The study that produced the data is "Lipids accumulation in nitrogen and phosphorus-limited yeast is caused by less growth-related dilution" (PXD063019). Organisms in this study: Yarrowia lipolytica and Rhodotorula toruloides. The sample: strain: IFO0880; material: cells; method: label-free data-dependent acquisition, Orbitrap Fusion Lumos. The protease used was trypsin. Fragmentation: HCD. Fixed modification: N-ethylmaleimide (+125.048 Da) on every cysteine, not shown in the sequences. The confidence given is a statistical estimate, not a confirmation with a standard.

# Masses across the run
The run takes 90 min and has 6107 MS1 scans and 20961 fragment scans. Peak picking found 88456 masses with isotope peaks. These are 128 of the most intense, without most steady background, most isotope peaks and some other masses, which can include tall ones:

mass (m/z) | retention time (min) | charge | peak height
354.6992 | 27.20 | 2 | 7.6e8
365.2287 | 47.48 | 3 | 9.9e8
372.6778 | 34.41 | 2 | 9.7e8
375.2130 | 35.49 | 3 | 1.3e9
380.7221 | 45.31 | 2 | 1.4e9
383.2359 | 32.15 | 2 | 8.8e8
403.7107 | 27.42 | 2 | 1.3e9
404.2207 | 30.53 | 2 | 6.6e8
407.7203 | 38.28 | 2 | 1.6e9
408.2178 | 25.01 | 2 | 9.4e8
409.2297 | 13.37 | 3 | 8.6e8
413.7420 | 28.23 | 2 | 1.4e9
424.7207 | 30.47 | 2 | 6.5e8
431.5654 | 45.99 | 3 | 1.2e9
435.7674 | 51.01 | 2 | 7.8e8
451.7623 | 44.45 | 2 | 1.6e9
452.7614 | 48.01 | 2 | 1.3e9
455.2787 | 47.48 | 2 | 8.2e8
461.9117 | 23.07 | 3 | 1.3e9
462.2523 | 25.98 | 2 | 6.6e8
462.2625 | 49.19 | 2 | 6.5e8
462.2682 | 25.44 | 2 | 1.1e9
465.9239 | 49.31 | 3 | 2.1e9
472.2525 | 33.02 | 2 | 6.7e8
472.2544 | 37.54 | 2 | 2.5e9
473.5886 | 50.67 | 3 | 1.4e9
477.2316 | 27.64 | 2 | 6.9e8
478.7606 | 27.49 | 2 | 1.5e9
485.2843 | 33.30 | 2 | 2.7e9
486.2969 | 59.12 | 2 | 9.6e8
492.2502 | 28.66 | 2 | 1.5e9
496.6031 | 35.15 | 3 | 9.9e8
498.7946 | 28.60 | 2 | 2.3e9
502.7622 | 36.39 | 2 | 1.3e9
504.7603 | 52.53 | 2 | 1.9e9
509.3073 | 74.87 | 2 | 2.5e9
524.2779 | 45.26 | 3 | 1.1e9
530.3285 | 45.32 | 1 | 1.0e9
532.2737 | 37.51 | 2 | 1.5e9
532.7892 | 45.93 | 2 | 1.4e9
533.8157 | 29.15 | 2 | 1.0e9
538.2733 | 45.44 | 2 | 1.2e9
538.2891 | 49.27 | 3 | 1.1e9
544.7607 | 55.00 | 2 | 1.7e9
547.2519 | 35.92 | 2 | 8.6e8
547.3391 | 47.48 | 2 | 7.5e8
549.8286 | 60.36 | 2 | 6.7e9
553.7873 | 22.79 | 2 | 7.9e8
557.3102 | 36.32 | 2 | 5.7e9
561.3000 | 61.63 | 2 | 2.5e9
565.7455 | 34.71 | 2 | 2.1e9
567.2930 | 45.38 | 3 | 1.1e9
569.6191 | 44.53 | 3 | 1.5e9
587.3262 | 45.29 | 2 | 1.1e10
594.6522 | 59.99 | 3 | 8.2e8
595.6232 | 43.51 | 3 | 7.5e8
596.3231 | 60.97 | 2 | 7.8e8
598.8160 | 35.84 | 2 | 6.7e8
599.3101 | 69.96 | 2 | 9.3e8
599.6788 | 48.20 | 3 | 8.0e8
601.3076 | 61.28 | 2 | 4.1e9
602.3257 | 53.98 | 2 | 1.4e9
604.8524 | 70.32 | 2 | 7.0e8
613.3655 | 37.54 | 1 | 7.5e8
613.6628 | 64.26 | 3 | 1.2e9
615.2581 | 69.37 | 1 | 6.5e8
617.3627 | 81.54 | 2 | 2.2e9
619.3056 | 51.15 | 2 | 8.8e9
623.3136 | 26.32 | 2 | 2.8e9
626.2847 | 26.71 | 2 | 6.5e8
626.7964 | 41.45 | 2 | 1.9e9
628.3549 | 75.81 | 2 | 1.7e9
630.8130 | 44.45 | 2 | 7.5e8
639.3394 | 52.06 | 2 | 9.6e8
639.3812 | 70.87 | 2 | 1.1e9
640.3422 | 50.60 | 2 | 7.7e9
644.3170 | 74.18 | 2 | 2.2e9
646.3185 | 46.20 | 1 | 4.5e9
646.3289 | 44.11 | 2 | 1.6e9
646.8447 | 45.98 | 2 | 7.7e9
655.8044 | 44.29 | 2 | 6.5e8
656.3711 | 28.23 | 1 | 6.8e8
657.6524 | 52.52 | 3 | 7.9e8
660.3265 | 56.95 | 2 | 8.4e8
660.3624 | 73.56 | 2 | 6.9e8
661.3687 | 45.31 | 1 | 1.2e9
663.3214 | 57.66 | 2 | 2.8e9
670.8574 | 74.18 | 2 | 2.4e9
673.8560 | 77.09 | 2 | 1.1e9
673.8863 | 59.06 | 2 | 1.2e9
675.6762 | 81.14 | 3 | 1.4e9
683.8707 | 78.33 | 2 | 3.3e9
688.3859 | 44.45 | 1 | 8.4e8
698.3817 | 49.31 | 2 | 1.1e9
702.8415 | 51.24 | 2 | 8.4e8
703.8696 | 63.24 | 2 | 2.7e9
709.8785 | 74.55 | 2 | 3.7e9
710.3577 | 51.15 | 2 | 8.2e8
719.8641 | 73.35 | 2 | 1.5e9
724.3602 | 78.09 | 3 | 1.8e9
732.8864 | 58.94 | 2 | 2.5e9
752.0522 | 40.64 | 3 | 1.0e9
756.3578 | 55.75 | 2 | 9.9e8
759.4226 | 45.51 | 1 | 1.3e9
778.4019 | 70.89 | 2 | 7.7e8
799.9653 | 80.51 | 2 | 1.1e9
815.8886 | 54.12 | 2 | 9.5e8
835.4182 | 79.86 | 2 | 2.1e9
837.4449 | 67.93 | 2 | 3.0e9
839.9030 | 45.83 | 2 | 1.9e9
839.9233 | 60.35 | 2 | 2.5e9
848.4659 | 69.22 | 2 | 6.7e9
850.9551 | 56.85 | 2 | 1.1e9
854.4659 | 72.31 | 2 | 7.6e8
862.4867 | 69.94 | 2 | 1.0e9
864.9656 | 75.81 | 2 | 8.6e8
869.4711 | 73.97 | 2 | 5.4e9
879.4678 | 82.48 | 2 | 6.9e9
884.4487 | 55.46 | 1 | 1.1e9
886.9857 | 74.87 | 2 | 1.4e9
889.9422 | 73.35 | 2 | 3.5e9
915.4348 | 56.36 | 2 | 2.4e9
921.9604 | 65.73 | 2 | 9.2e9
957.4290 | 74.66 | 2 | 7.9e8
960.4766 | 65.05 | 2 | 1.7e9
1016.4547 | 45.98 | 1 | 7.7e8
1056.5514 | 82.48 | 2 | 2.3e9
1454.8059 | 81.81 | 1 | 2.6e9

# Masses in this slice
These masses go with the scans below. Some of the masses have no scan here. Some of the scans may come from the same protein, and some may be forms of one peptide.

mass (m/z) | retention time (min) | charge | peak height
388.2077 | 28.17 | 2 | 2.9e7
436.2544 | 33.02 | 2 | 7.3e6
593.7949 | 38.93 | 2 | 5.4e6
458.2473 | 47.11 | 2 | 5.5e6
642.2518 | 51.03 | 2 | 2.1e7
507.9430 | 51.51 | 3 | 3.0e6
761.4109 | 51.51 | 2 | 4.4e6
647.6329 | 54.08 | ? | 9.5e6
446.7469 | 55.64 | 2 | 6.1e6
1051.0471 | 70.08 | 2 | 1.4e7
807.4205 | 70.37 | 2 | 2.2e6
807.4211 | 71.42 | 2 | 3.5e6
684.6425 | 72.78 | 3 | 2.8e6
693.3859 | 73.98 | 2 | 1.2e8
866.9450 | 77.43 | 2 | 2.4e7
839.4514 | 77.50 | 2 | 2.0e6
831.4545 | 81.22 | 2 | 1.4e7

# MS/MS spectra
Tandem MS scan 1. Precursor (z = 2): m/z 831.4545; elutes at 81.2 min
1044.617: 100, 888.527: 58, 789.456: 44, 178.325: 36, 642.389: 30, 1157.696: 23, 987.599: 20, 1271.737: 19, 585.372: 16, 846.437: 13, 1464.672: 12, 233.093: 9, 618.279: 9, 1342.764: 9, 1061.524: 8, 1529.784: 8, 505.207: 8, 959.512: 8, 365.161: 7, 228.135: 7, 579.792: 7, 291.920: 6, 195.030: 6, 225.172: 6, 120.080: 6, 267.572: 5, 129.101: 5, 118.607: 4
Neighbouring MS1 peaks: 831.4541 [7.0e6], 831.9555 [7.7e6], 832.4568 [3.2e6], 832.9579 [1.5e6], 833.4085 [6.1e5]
What each peak is: 585.372 y5 | 642.389 y6 | 789.456 y7 | 888.527 y8 | 987.599 y9 | 1044.617 y10 | 1157.696 y11 | 1271.737 y12 | 1342.764 y13 | 233.093 b2 | 505.207 b5 | 618.279 b6 | 120.080 F immonium
Peptide: MTSANLGVVFGPTVLR
How sure: 99%
Source protein: BY PROTMAP: gi|342319567|gb|EGU11514.1| Signal transducer [Rhodotorula glutinis ATCC 204091] (FGENESH: predicted gene_6.25, A0A0K3CF94)

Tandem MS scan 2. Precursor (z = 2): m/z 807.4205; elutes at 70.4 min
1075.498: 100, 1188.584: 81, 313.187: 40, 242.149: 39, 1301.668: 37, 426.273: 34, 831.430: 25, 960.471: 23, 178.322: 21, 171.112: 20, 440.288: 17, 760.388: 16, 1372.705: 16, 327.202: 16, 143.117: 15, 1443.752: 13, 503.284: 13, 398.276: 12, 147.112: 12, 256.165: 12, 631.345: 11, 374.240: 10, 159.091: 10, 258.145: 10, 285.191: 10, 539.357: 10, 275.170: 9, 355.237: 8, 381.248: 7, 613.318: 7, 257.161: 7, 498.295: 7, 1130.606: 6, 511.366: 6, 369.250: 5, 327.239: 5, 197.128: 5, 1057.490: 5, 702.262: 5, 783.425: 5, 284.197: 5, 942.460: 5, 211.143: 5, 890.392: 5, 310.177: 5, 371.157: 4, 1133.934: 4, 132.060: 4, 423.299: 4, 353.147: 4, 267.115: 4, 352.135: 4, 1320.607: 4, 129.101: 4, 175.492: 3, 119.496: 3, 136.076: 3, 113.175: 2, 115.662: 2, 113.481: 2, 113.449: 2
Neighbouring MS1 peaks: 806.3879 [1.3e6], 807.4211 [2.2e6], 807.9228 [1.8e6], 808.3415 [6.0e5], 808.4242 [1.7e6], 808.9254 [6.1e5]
What each peak is: 147.112 y1 | 275.170 y2 | 374.240 y3 | 503.284 y4 | 631.345 y5 | 760.388 y6 | 831.430 y7 | 960.471 y8 | 1075.498 y9 | 1188.584 y10 | 1301.668 y11 | 1372.705 y12 | 1443.752 y13 | 171.112 b2 | 242.149 b3 | 313.187 b4 | 426.273 b5 | 539.357 b6 | 783.425 b8 | 129.101 y1-H2O | 257.161 y2-H2O | 258.145 y2-NH3 | 613.318 y5-H2O | 942.460 y8-H2O | 1057.490 y9-H2O | 143.117 a2 | 285.191 a4 | 398.276 a5 | 511.366 a6 | 256.165 int(AAL) | 355.237 int(VAAL) | 369.250 int(AALL)
Peptide: AVAALLN[Deamidated]EAEQEVQK
How sure: 99%
Source protein: NADH dehydrogenase [ubiquinone] 1 beta subcomplex subunit 9 (FGENESH: predicted gene_12.222, A0A061ATK7)

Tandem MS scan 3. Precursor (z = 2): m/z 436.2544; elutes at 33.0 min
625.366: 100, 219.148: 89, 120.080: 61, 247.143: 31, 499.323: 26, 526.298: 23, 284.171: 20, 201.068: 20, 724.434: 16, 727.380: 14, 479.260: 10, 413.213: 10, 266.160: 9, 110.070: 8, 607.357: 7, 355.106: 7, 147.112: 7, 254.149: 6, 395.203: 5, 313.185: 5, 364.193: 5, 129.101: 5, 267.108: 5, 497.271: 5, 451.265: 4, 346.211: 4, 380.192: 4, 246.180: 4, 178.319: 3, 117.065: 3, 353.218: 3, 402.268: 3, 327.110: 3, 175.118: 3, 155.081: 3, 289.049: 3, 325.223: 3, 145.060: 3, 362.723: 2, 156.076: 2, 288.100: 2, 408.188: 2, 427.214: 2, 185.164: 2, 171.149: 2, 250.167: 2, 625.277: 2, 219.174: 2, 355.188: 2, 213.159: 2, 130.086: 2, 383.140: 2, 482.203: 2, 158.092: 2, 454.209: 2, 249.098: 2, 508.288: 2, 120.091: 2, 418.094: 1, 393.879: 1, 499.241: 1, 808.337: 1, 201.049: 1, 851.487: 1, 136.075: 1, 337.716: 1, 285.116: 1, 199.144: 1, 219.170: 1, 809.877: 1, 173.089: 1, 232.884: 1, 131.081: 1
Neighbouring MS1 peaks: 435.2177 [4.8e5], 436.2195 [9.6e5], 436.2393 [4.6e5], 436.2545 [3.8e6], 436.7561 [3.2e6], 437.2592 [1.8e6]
What each peak is: 147.112 y1 | 284.171 y2 | 413.213 y3 | 526.298 y4 | 625.366 y5 | 313.185 y5++ | 724.434 y6 | 362.723 y6++ | 247.143 b2 | 346.211 b3 | 129.101 y1-H2O | 130.086 y1-NH3 | 266.160 y2-H2O | 395.203 y3-H2O | 508.288 y4-H2O | 607.357 y5-H2O | 219.148 a2 | 171.149 int(VV-CO) | 185.164 int(VL-CO) | 199.144 int(VV) | 213.159 int(VL) | 249.098 int(EH-H2O) | 267.108 int(EH) | 380.192 int(LEH) | 479.260 int(VLEH) | 110.070 H immonium | 120.080 F immonium
Peptide: FVVLEHK
How sure: 99%
Source protein: BY PROTMAP: gi|472587421|gb|EMS24920.1| DNA helicase [Rhodosporidium toruloides NP11] gi|647401353|emb|CDR47527.1| RHTO0S14e04874g1_1 [Rhodosporidium toruloides] (FGENESH: predicted gene_2.698, A0A0K3C9X3)

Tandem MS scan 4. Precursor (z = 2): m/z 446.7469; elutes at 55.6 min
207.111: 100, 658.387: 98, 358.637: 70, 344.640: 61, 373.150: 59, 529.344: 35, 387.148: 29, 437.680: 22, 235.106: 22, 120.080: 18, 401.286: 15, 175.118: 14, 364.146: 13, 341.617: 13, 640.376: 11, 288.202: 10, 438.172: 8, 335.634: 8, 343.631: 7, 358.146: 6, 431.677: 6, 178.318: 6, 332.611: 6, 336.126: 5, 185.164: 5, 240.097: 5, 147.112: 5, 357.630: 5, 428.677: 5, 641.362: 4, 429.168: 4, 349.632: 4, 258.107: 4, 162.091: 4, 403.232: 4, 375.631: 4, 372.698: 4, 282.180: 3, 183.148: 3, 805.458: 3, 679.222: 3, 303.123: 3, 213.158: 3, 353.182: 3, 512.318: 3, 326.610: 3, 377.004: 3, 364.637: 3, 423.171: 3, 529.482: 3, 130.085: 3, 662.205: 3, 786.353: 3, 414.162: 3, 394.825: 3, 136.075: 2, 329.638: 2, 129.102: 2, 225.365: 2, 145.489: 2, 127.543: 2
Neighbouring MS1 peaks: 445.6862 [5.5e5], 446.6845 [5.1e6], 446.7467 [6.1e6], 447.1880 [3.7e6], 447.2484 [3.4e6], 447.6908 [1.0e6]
What each peak is: 175.118 y1 | 288.202 y2 | 401.286 y3 | 529.344 y4 | 658.387 y5 | 805.458 y6 | 403.232 y6++ | 235.106 b2 | 364.146 b3 | 512.318 y4-NH3 | 640.376 y5-H2O | 641.362 y5-NH3 | 207.111 a2 | 240.097 int(EQ-H2O) | 258.107 int(EQ) | 120.080 F immonium
Peptide: SFEQLLR
How sure: 95%
Source protein: E3 ubiquitin-protein ligase listerin (FGENESH: predicted gene_7.520, A0A0K3CF04)

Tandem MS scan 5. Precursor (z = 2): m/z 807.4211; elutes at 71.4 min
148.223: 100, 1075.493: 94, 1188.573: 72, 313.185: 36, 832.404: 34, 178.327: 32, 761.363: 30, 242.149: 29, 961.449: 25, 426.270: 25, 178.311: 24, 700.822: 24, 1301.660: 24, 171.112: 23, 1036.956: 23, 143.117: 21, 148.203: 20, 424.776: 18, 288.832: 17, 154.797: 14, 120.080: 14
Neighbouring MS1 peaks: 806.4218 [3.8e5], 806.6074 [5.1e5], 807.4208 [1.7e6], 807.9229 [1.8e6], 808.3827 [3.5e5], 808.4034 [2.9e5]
What each peak is: 761.363 y6 | 832.404 y7 | 961.449 y8 | 1075.493 y9 | 1188.573 y10 | 1301.660 y11 | 171.112 b2 | 242.149 b3 | 313.185 b4 | 426.270 b5 | 143.117 a2
Peptide: AVAALLNEAEQEVQ[Deamidated]K
How sure: 50%
Other candidates: AVAALLNEAEQ[Deamidated]EVQK (confidence 45%)
Source protein: NADH dehydrogenase [ubiquinone] 1 beta subcomplex subunit 9 (FGENESH: predicted gene_12.222, A0A061ATK7)

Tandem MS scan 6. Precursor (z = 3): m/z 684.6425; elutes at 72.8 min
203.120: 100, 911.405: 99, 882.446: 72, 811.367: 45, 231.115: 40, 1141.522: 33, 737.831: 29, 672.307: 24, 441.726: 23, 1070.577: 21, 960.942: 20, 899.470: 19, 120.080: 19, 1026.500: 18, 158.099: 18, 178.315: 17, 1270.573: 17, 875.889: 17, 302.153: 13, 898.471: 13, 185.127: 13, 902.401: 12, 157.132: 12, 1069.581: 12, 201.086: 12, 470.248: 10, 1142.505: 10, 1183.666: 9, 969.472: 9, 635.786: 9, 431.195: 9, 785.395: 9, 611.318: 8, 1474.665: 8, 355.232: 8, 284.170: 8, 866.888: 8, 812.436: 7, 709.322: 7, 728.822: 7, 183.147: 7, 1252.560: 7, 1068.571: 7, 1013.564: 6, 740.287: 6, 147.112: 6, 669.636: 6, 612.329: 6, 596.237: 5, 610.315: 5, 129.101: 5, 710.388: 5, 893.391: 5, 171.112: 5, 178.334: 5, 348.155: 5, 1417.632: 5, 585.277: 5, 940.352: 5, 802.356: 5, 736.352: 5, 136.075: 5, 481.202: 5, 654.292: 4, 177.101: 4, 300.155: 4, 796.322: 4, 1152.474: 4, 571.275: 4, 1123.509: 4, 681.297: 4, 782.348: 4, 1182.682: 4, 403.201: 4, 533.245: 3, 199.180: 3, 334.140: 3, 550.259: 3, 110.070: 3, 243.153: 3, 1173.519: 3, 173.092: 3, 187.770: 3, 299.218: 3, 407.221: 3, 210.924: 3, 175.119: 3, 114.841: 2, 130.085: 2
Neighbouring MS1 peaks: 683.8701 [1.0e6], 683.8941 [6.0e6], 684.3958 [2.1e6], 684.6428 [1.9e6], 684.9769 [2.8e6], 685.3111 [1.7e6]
What each peak is: 147.112 y1 | 284.170 y2 | 470.248 y3 | 585.277 y4 | 672.307 y5 | 785.395 y6 | 882.446 y7 | 441.726 y7++ | 969.472 y8 | 1026.500 y9 | 1141.522 y10 | 571.275 y10++ | 1270.573 y11 | 635.786 y11++ | 1417.632 y12 | 709.322 y12++ | 1474.665 y13 | 737.831 y13++ | 811.367 y14++ | 875.889 y15++ | 960.942 y17++ | 231.115 b2 | 302.153 b3 | 431.195 b4 | 782.348 b7 | 911.405 b8 | 129.101 y1-H2O | 130.085 y1-NH3 | 654.292 y5-H2O | 1123.509 y10-H2O | 1252.560 y11-H2O | 728.822 y13-H2O++ | 802.356 y14-H2O++ | 866.888 y15-H2O++ | 902.401 y16-H2O++ | 893.391 b8-H2O | 1152.474 b11-H2O | 203.120 a2 | 403.201 a4 | 171.112 int(VA) | 173.092 int(AE-CO) | 201.086 int(AE) | 300.155 int(VAE) | 334.140 int(EFG) | 348.155 int(AEF) | 110.070 H immonium | 120.080 F immonium
Peptide: MVAEFGFEDGSPISDWHK
How sure: 99%
Source protein: BY PROTMAP: gi|472587421|gb|EMS24920.1| DNA helicase [Rhodosporidium toruloides NP11] gi|647401353|emb|CDR47527.1| RHTO0S14e04874g1_1 [Rhodosporidium toruloides] (FGENESH: predicted gene_2.698, A0A0K3C9X3)

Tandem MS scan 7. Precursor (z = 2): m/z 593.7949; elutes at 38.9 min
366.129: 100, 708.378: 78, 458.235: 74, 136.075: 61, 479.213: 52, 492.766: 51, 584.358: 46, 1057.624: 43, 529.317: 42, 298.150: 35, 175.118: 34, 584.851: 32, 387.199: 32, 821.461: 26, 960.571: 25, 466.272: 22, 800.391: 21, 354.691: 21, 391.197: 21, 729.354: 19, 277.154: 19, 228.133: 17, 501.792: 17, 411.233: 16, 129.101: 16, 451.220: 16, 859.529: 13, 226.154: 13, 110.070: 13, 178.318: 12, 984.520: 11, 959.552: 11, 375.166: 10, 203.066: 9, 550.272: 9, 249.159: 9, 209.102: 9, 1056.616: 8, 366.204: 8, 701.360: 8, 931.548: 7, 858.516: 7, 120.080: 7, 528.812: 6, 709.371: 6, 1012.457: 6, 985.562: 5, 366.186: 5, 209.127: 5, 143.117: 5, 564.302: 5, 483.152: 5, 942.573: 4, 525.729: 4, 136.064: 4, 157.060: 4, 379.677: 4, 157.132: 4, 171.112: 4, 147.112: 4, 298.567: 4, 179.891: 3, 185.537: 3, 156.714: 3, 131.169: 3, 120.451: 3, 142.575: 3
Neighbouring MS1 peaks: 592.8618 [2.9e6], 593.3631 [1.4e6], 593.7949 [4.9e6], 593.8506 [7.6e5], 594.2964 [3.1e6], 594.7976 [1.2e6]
What each peak is: 175.118 y1 | 387.199 y3 | 458.235 y4 | 298.150 y5++ | 708.378 y6 | 354.691 y6++ | 821.461 y7 | 411.233 y7++ | 984.520 y8 | 492.766 y8++ | 550.272 y9++ | 203.066 b2 | 366.129 b3 | 479.213 b4 | 729.354 b6 | 800.391 b7 | 1012.457 b9 | 451.220 a4 | 701.360 a6 | 209.102 int(HA) | 249.159 int(YL-CO) | 277.154 int(YL) | 110.070 H immonium | 136.075 Y immonium
Peptide: SDYLIHAPDR
How sure: 99%
Source protein: Glutathione synthetase (AAT19DRAFT_9929, A0A2T0A1D6)

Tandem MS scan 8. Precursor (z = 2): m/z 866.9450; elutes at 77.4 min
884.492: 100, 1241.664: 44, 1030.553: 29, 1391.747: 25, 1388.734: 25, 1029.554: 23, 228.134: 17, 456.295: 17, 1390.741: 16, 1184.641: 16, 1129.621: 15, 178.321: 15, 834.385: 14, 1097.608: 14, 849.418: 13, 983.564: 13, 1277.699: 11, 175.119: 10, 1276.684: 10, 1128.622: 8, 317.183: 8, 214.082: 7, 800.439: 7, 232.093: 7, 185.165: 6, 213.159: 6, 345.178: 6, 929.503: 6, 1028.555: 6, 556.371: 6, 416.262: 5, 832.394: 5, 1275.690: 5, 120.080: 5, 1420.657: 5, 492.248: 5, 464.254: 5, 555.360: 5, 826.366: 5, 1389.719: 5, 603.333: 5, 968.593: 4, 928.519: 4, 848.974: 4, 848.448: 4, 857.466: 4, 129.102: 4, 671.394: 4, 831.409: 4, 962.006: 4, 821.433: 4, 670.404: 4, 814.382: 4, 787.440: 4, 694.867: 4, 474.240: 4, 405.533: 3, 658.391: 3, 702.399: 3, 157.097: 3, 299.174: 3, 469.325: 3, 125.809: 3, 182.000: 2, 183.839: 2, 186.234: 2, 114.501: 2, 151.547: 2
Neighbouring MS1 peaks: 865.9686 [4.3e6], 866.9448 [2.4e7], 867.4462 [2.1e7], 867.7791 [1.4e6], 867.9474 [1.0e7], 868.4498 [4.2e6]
What each peak is: 175.119 y1 | 416.262 y3 | 658.391 y5 | 787.440 y6 | 884.492 y7 | 983.564 y8 | 1097.608 y9 | 1184.641 y10 | 1241.664 y11 | 1388.734 y12 | 694.867 y12++ | 232.093 b3 | 345.178 b4 | 492.248 b5 | 849.418 b9 | 214.082 b3-H2O | 474.240 b5-H2O | 831.409 b9-H2O | 832.394 b9-NH3 | 317.183 a4 | 464.254 a5 | 120.080 F immonium
Peptide: SSGLFGSNVPEEILQR
How sure: 99%
Source protein: E3 ubiquitin-protein ligase listerin (FGENESH: predicted gene_7.520, A0A0K3CF04)

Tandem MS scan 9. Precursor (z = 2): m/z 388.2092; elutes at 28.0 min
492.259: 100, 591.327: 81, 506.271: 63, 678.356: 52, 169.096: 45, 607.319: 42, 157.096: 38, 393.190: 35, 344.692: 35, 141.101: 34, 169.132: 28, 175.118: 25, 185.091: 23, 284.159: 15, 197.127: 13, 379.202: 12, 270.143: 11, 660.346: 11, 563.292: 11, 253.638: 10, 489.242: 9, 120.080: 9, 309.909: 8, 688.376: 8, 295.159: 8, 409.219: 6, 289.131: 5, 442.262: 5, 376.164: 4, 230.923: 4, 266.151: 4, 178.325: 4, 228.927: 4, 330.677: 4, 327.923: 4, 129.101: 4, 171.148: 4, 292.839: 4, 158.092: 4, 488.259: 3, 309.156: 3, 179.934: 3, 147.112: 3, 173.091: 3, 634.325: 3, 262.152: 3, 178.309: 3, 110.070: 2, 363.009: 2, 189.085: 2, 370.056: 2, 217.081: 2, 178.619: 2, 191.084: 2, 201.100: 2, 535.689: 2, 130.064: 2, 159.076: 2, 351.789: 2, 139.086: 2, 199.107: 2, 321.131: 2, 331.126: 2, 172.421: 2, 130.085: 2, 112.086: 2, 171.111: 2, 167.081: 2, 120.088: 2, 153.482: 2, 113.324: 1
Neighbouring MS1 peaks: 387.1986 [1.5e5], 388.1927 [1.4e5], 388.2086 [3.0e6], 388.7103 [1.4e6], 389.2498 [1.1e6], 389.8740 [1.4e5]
What each peak is: 175.118 y1 | 393.190 y3 | 492.259 y4 | 591.327 y5 | 688.376 y6 | 344.692 y6++ | 185.091 b2 | 284.159 b3 | 158.092 y1-NH3 | 289.131 y2-NH3 | 376.164 y3-NH3 | 167.081 b2-H2O | 266.151 b3-H2O | 157.096 a2 | 379.202 precursor-H2O++ | 169.132 int(PV-CO) | 197.127 int(PV) | 112.086 R-NH3 immonium
Peptide: SPVVSMR
How sure: 85%
Source protein: BY PROTMAP: gi|342319567|gb|EGU11514.1| Signal transducer [Rhodotorula glutinis ATCC 204091] (FGENESH: predicted gene_6.25, A0A0K3CF94)

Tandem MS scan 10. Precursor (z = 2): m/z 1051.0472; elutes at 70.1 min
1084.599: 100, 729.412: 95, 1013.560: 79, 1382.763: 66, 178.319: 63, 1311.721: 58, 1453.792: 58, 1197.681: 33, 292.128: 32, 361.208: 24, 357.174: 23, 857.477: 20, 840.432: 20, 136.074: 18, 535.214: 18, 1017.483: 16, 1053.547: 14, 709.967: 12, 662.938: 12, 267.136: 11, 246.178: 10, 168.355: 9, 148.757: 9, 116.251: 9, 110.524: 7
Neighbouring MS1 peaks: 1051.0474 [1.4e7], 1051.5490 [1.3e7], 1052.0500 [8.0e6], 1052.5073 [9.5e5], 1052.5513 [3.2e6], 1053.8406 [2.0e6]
What each peak is: 246.178 y2 | 361.208 y3 | 729.412 y7 | 857.477 y8 | 1013.560 y10 | 1084.599 y11 | 1197.681 y12 | 1311.721 y13 | 1382.763 y14 | 1453.792 y15 | 292.128 b2 | 535.214 b4 | 357.174 int(NEL) | 136.074 Y immonium
Peptide: YQNELAANLAGVQPSAIDVK
How sure: 99%
Source protein: E3 ubiquitin-protein ligase listerin (FGENESH: predicted gene_7.520, A0A0K3CF04)

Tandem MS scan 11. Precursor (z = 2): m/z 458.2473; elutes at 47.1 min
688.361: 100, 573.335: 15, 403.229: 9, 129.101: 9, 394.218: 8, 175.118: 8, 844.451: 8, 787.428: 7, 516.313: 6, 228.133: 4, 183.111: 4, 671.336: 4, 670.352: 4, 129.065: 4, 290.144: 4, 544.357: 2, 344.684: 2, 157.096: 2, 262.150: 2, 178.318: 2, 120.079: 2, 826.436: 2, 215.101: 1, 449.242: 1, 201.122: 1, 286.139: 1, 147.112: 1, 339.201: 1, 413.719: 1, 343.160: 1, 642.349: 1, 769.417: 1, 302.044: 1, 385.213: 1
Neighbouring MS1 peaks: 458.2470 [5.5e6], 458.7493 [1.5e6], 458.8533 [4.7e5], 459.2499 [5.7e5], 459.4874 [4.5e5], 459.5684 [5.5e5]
What each peak is: 175.118 y1 | 573.335 y5 | 688.361 y6 | 344.684 y6++ | 787.428 y7 | 394.218 y7++ | 844.451 y8 | 129.065 b2 | 228.133 b3 | 343.160 b4 | 671.336 y6-NH3 | 769.417 y7-H2O | 385.213 y7-H2O++ | 826.436 y8-H2O | 413.719 y8-H2O++ | 449.242 precursor-H2O++ | 129.101 int(GV-CO) | 157.096 int(GV) | 215.101 int(VD)
Peptide: AGVDEVVAR
How sure: 75%

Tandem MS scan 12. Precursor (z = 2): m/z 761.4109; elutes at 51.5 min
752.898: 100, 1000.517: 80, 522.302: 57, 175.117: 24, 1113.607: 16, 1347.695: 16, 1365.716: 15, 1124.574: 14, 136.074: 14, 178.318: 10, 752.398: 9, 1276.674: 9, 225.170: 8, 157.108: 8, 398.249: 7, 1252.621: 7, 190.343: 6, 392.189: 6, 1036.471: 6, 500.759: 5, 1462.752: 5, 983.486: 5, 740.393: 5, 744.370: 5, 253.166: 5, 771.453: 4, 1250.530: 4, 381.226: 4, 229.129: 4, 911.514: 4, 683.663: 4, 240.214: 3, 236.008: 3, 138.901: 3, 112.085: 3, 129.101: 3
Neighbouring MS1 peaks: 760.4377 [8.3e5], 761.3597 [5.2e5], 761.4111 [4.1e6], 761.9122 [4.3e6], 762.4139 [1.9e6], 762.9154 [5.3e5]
What each peak is: 175.117 y1 | 522.302 y4 | 1124.574 y9 | 1252.621 y10 | 1365.716 y11 | 398.249 b3 | 771.453 b6 | 1000.517 b8 | 500.759 b8++ | 1113.607 b9 | 1276.674 b10 | 1347.695 b11 | 157.108 y1-H2O | 229.129 y2-NH3 | 392.189 y3-NH3 | 253.166 b2-NH3 | 381.226 b3-NH3 | 983.486 b8-NH3 | 752.398 precursor-H2O++ | 752.898 precursor-NH3++ | 112.085 R-NH3 immonium | 136.074 Y immonium
Peptide: RLQPLYNDLYAR
How sure: 99%
Source protein: Glutathione synthetase (AAT19DRAFT_9929, A0A2T0A1D6)

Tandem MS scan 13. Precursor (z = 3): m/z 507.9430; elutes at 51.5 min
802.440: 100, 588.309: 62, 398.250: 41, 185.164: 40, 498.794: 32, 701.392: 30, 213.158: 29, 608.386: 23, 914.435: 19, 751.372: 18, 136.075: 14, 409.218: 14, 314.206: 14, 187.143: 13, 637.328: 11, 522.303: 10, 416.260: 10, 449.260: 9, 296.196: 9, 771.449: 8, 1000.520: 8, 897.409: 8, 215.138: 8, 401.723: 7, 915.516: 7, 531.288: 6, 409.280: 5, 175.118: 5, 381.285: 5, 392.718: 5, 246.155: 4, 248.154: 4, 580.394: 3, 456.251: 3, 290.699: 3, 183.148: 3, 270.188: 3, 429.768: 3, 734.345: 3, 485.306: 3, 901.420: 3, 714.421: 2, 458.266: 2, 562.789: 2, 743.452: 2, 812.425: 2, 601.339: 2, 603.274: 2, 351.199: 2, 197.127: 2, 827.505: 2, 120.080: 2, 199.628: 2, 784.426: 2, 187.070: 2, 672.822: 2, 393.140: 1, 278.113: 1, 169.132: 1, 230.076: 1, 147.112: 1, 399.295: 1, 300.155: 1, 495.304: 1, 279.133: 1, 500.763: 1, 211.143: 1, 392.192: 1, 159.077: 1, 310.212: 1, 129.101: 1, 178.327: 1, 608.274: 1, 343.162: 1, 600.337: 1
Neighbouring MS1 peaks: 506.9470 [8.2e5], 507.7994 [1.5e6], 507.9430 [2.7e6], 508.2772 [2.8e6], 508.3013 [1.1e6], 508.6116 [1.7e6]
The same neutral mass as scan 12, in a different charge state and at about the same time. Recurring here: that scan's b3, b6, b8, b8++, y1 and y4.
What each peak is: 175.118 y1 | 246.155 y2 | 409.218 y3 | 522.303 y4 | 637.328 y5 | 751.372 y6 | 914.435 y7 | 562.789 y9++ | 398.250 b3 | 199.628 b3++ | 495.304 b4 | 248.154 b4++ | 608.386 b5 | 771.449 b6 | 1000.520 b8 | 500.763 b8++ | 392.192 y3-NH3 | 734.345 y6-NH3 | 897.409 y7-NH3 | 580.394 a5 | 743.452 a6 | 343.162 int(NDL) | 393.140 int(YND) | 603.274 int(PLYND) | 136.075 Y immonium
Peptide: RLQPLYNDLYAR
How sure: 99%
Source protein: Glutathione synthetase (AAT19DRAFT_9929, A0A2T0A1D6)
Looks chimeric with: VLTIGDGIAR, 2+, precursor 507.80. Ions: 213.158 b2 | 314.206 b3 | 416.260 y4 | 531.288 y5 | 588.309 y6 | 701.392 y7 | 802.440 y8

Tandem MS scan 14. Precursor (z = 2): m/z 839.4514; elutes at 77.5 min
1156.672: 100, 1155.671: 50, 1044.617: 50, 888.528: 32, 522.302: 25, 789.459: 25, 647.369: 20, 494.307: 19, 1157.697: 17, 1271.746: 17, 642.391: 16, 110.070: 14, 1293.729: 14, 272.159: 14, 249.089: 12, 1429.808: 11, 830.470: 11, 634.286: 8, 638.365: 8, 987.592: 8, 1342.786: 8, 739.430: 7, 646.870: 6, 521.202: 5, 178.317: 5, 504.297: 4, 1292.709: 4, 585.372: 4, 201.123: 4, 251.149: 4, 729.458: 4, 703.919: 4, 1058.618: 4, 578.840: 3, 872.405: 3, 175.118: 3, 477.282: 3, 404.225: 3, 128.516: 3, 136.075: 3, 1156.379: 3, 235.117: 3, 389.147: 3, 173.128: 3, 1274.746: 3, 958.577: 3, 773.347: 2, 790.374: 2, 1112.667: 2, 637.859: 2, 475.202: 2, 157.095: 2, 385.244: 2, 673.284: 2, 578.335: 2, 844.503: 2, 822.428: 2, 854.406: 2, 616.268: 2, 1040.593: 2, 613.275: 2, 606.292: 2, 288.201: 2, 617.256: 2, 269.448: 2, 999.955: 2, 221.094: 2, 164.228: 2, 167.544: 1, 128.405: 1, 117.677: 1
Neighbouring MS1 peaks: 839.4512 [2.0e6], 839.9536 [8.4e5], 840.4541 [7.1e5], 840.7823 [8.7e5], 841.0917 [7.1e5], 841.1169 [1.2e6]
Compared with scan 1, this peptide measures about 15.99 Da heavier. Shared peaks include scan 1's y6, y7, y8, y9, y10, y11, y12 and y13. Shifted by that mass: that scan's b2 to 249.089, b5 to 521.202, b6 to 634.286.
What each peak is: 175.118 y1 | 288.201 y2 | 585.372 y5 | 642.391 y6 | 789.459 y7 | 888.528 y8 | 987.592 y9 | 494.307 y9++ | 1044.617 y10 | 1157.697 y11 | 1271.746 y12 | 1342.786 y13 | 1429.808 y14 | 249.089 b2 | 521.202 b5 | 634.286 b6 | 790.374 b8 | 389.147 b4-H2O | 616.268 b6-H2O | 617.256 b6-NH3 | 773.347 b8-NH3 | 872.405 b9-NH3 | 221.094 a2 | 606.292 a6 | 157.095 int(GV) | 173.128 int(TV-CO) | 201.123 int(TV)
Peptide: M[Oxidation]TSANLGVVFGPTVLR
How sure: 99%
Source protein: BY PROTMAP: gi|342319567|gb|EGU11514.1| Signal transducer [Rhodotorula glutinis ATCC 204091] (FGENESH: predicted gene_6.25, A0A0K3CF94)

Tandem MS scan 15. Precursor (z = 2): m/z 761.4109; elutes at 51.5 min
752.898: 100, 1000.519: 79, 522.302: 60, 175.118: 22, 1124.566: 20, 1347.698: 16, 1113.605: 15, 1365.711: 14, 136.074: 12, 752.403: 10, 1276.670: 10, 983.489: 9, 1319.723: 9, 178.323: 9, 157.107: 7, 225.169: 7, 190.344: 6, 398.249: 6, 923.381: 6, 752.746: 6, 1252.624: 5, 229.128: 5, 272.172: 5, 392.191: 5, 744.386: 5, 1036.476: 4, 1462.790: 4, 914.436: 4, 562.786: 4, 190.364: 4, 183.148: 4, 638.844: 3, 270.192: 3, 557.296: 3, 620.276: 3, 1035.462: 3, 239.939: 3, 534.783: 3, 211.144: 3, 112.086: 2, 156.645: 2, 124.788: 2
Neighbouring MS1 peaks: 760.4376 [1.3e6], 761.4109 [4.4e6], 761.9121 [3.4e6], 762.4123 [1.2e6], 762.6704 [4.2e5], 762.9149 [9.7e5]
The same precursor as scan 12 and at about the same time. The peaks in common include that scan's b9, b10, b11, y1, y4, y9, y10 and y11.
What each peak is: 175.118 y1 | 522.302 y4 | 914.436 y7 | 1124.566 y9 | 562.786 y9++ | 1252.624 y10 | 1365.711 y11 | 270.192 b2 | 398.249 b3 | 1000.519 b8 | 1113.605 b9 | 557.296 b9++ | 1276.670 b10 | 638.844 b10++ | 1347.698 b11 | 157.107 y1-H2O | 229.128 y2-NH3 | 392.191 y3-NH3 | 983.489 b8-NH3 | 752.403 precursor-H2O++ | 752.898 precursor-NH3++ | 183.148 int(PL-CO) | 211.144 int(PL) | 112.086 R-NH3 immonium | 136.074 Y immonium
Peptide: RLQPLYNDLYAR
How sure: 99%
Source protein: Glutathione synthetase (AAT19DRAFT_9929, A0A2T0A1D6)

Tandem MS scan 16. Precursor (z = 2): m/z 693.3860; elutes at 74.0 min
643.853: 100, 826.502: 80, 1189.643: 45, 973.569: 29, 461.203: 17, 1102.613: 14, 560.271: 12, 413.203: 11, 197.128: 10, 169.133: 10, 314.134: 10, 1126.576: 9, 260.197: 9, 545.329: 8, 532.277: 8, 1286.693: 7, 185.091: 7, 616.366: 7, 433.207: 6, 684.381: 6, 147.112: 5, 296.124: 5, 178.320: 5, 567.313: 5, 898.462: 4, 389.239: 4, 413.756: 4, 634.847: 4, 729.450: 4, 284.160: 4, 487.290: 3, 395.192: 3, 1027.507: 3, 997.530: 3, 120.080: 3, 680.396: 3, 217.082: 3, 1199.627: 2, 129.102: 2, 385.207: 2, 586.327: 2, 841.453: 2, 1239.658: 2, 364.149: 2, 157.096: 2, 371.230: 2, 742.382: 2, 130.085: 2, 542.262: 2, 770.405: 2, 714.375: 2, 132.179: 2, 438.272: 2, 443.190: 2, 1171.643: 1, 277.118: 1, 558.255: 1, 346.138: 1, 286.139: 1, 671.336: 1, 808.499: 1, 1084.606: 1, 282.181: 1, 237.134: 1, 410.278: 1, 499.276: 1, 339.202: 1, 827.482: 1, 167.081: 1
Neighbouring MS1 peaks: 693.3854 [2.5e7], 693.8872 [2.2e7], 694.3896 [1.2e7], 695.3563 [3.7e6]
What each peak is: 147.112 y1 | 260.197 y2 | 389.239 y3 | 545.329 y5 | 616.366 y6 | 729.450 y7 | 826.502 y8 | 413.756 y8++ | 973.569 y9 | 487.290 y9++ | 1102.613 y10 | 1189.643 y11 | 1286.693 y12 | 643.853 y12++ | 197.128 b2 | 284.160 b3 | 413.203 b4 | 560.271 b5 | 770.405 b7 | 898.462 b9 | 997.530 b10 | 1126.576 b11 | 1239.658 b12 | 129.102 y1-H2O | 130.085 y1-NH3 | 371.230 y3-H2O | 808.499 y8-H2O | 1084.606 y10-H2O | 1171.643 y11-H2O | 634.847 y12-H2O++ | 395.192 b4-H2O | 542.262 b5-H2O | 169.133 a2 | 385.207 a4 | 532.277 a5 | 684.381 precursor-H2O++ | 157.096 int(GV) | 167.081 int(PS-H2O) | 185.091 int(PS) | 217.082 int(SE) | 277.118 int(EF) | 282.181 int(PLA) | 286.139 int(GVE) | 296.124 int(PSE-H2O) | 314.134 int(PSE) | 339.202 int(PLAG) | 346.138 int(SEF-H2O) | 364.149 int(SEF) | 438.272 int(PLAGV) | 461.203 int(PSEF) | 558.255 int(PSEFP) | 567.313 int(PLAGVE) | 671.336 int(PSEFPL) | 120.080 F immonium
Peptide: VPSEFPLAGVEIK
How sure: 99%
Source protein: E3 ubiquitin-protein ligase listerin (FGENESH: predicted gene_7.520, A0A0K3CF04)

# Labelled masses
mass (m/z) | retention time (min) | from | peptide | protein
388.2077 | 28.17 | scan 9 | SPVVSMR | BY PROTMAP: gi|342319567|gb|EGU11514.1| Signal transducer [Rhodotorula glutinis ATCC 204091] (A0A0K3CF94)
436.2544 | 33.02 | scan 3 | FVVLEHK | BY PROTMAP: gi|472587421|gb|EMS24920.1| DNA helicase [Rhodosporidium toruloides NP11] gi|647401353|emb|CDR47527.1| RHTO0S14e04874g1_1 [Rhodosporidium toruloides] (A0A0K3C9X3)
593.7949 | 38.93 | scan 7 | SDYLIHAPDR | Glutathione synthetase (A0A2T0A1D6)
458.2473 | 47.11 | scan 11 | AGVDEVVAR (uncertain) | -
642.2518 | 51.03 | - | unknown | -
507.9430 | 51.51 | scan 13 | RLQPLYNDLYAR | Glutathione synthetase (A0A2T0A1D6)
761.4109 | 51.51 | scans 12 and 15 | RLQPLYNDLYAR | Glutathione synthetase (A0A2T0A1D6)
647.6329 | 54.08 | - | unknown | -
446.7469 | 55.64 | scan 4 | SFEQLLR | E3 ubiquitin-protein ligase listerin (A0A0K3CF04)
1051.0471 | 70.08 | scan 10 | YQNELAANLAGVQPSAIDVK | E3 ubiquitin-protein ligase listerin (A0A0K3CF04)
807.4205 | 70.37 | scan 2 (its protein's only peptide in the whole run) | AVAALLN[Deamidated]EAEQEVQK | NADH dehydrogenase [ubiquinone] 1 beta subcomplex subunit 9 (A0A061ATK7) (rests on one peptide)
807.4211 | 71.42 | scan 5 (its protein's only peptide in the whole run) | AVAALLNEAEQEVQ[Deamidated]K (site uncertain) | NADH dehydrogenase [ubiquinone] 1 beta subcomplex subunit 9 (A0A061ATK7) (rests on one peptide)
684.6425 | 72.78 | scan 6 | MVAEFGFEDGSPISDWHK | BY PROTMAP: gi|472587421|gb|EMS24920.1| DNA helicase [Rhodosporidium toruloides NP11] gi|647401353|emb|CDR47527.1| RHTO0S14e04874g1_1 [Rhodosporidium toruloides] (A0A0K3C9X3)
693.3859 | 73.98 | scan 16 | VPSEFPLAGVEIK | E3 ubiquitin-protein ligase listerin (A0A0K3CF04)
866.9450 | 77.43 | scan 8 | SSGLFGSNVPEEILQR | E3 ubiquitin-protein ligase listerin (A0A0K3CF04)
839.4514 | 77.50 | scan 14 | M[Oxidation]TSANLGVVFGPTVLR | BY PROTMAP: gi|342319567|gb|EGU11514.1| Signal transducer [Rhodotorula glutinis ATCC 204091] (A0A0K3CF94)
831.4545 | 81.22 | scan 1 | MTSANLGVVFGPTVLR | BY PROTMAP: gi|342319567|gb|EGU11514.1| Signal transducer [Rhodotorula glutinis ATCC 204091] (A0A0K3CF94)

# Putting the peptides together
- Scans 1, 9 and 14: 2 peptides of BY PROTMAP: gi|342319567|gb|EGU11514.1| Signal transducer [Rhodotorula glutinis ATCC 204091] (FGENESH: predicted gene_6.25, A0A0K3CF94). These scans cover residues 1473-1479 and 1708-1723 of its 1758 residues.
- Scans 3 and 6: 2 peptides of BY PROTMAP: gi|472587421|gb|EMS24920.1| DNA helicase [Rhodosporidium toruloides NP11] gi|647401353|emb|CDR47527.1| RHTO0S14e04874g1_1 [Rhodosporidium toruloides] (FGENESH: predicted gene_2.698, A0A0K3C9X3). These scans cover residues 363-380 and 754-760 of its 1157 residues.
- Scans 4, 8, 10 and 16: 4 peptides of E3 ubiquitin-protein ligase listerin (FGENESH: predicted gene_7.520, A0A0K3CF04). These scans cover residues 1058-1073, 1202-1221, 1393-1399 and 1642-1654 of its 1755 residues.
- Scans 7, 12, 13 and 15: 2 peptides of Glutathione synthetase (AAT19DRAFT_9929, A0A2T0A1D6). These scans cover residues 65-76 and 125-134 of its 527 residues.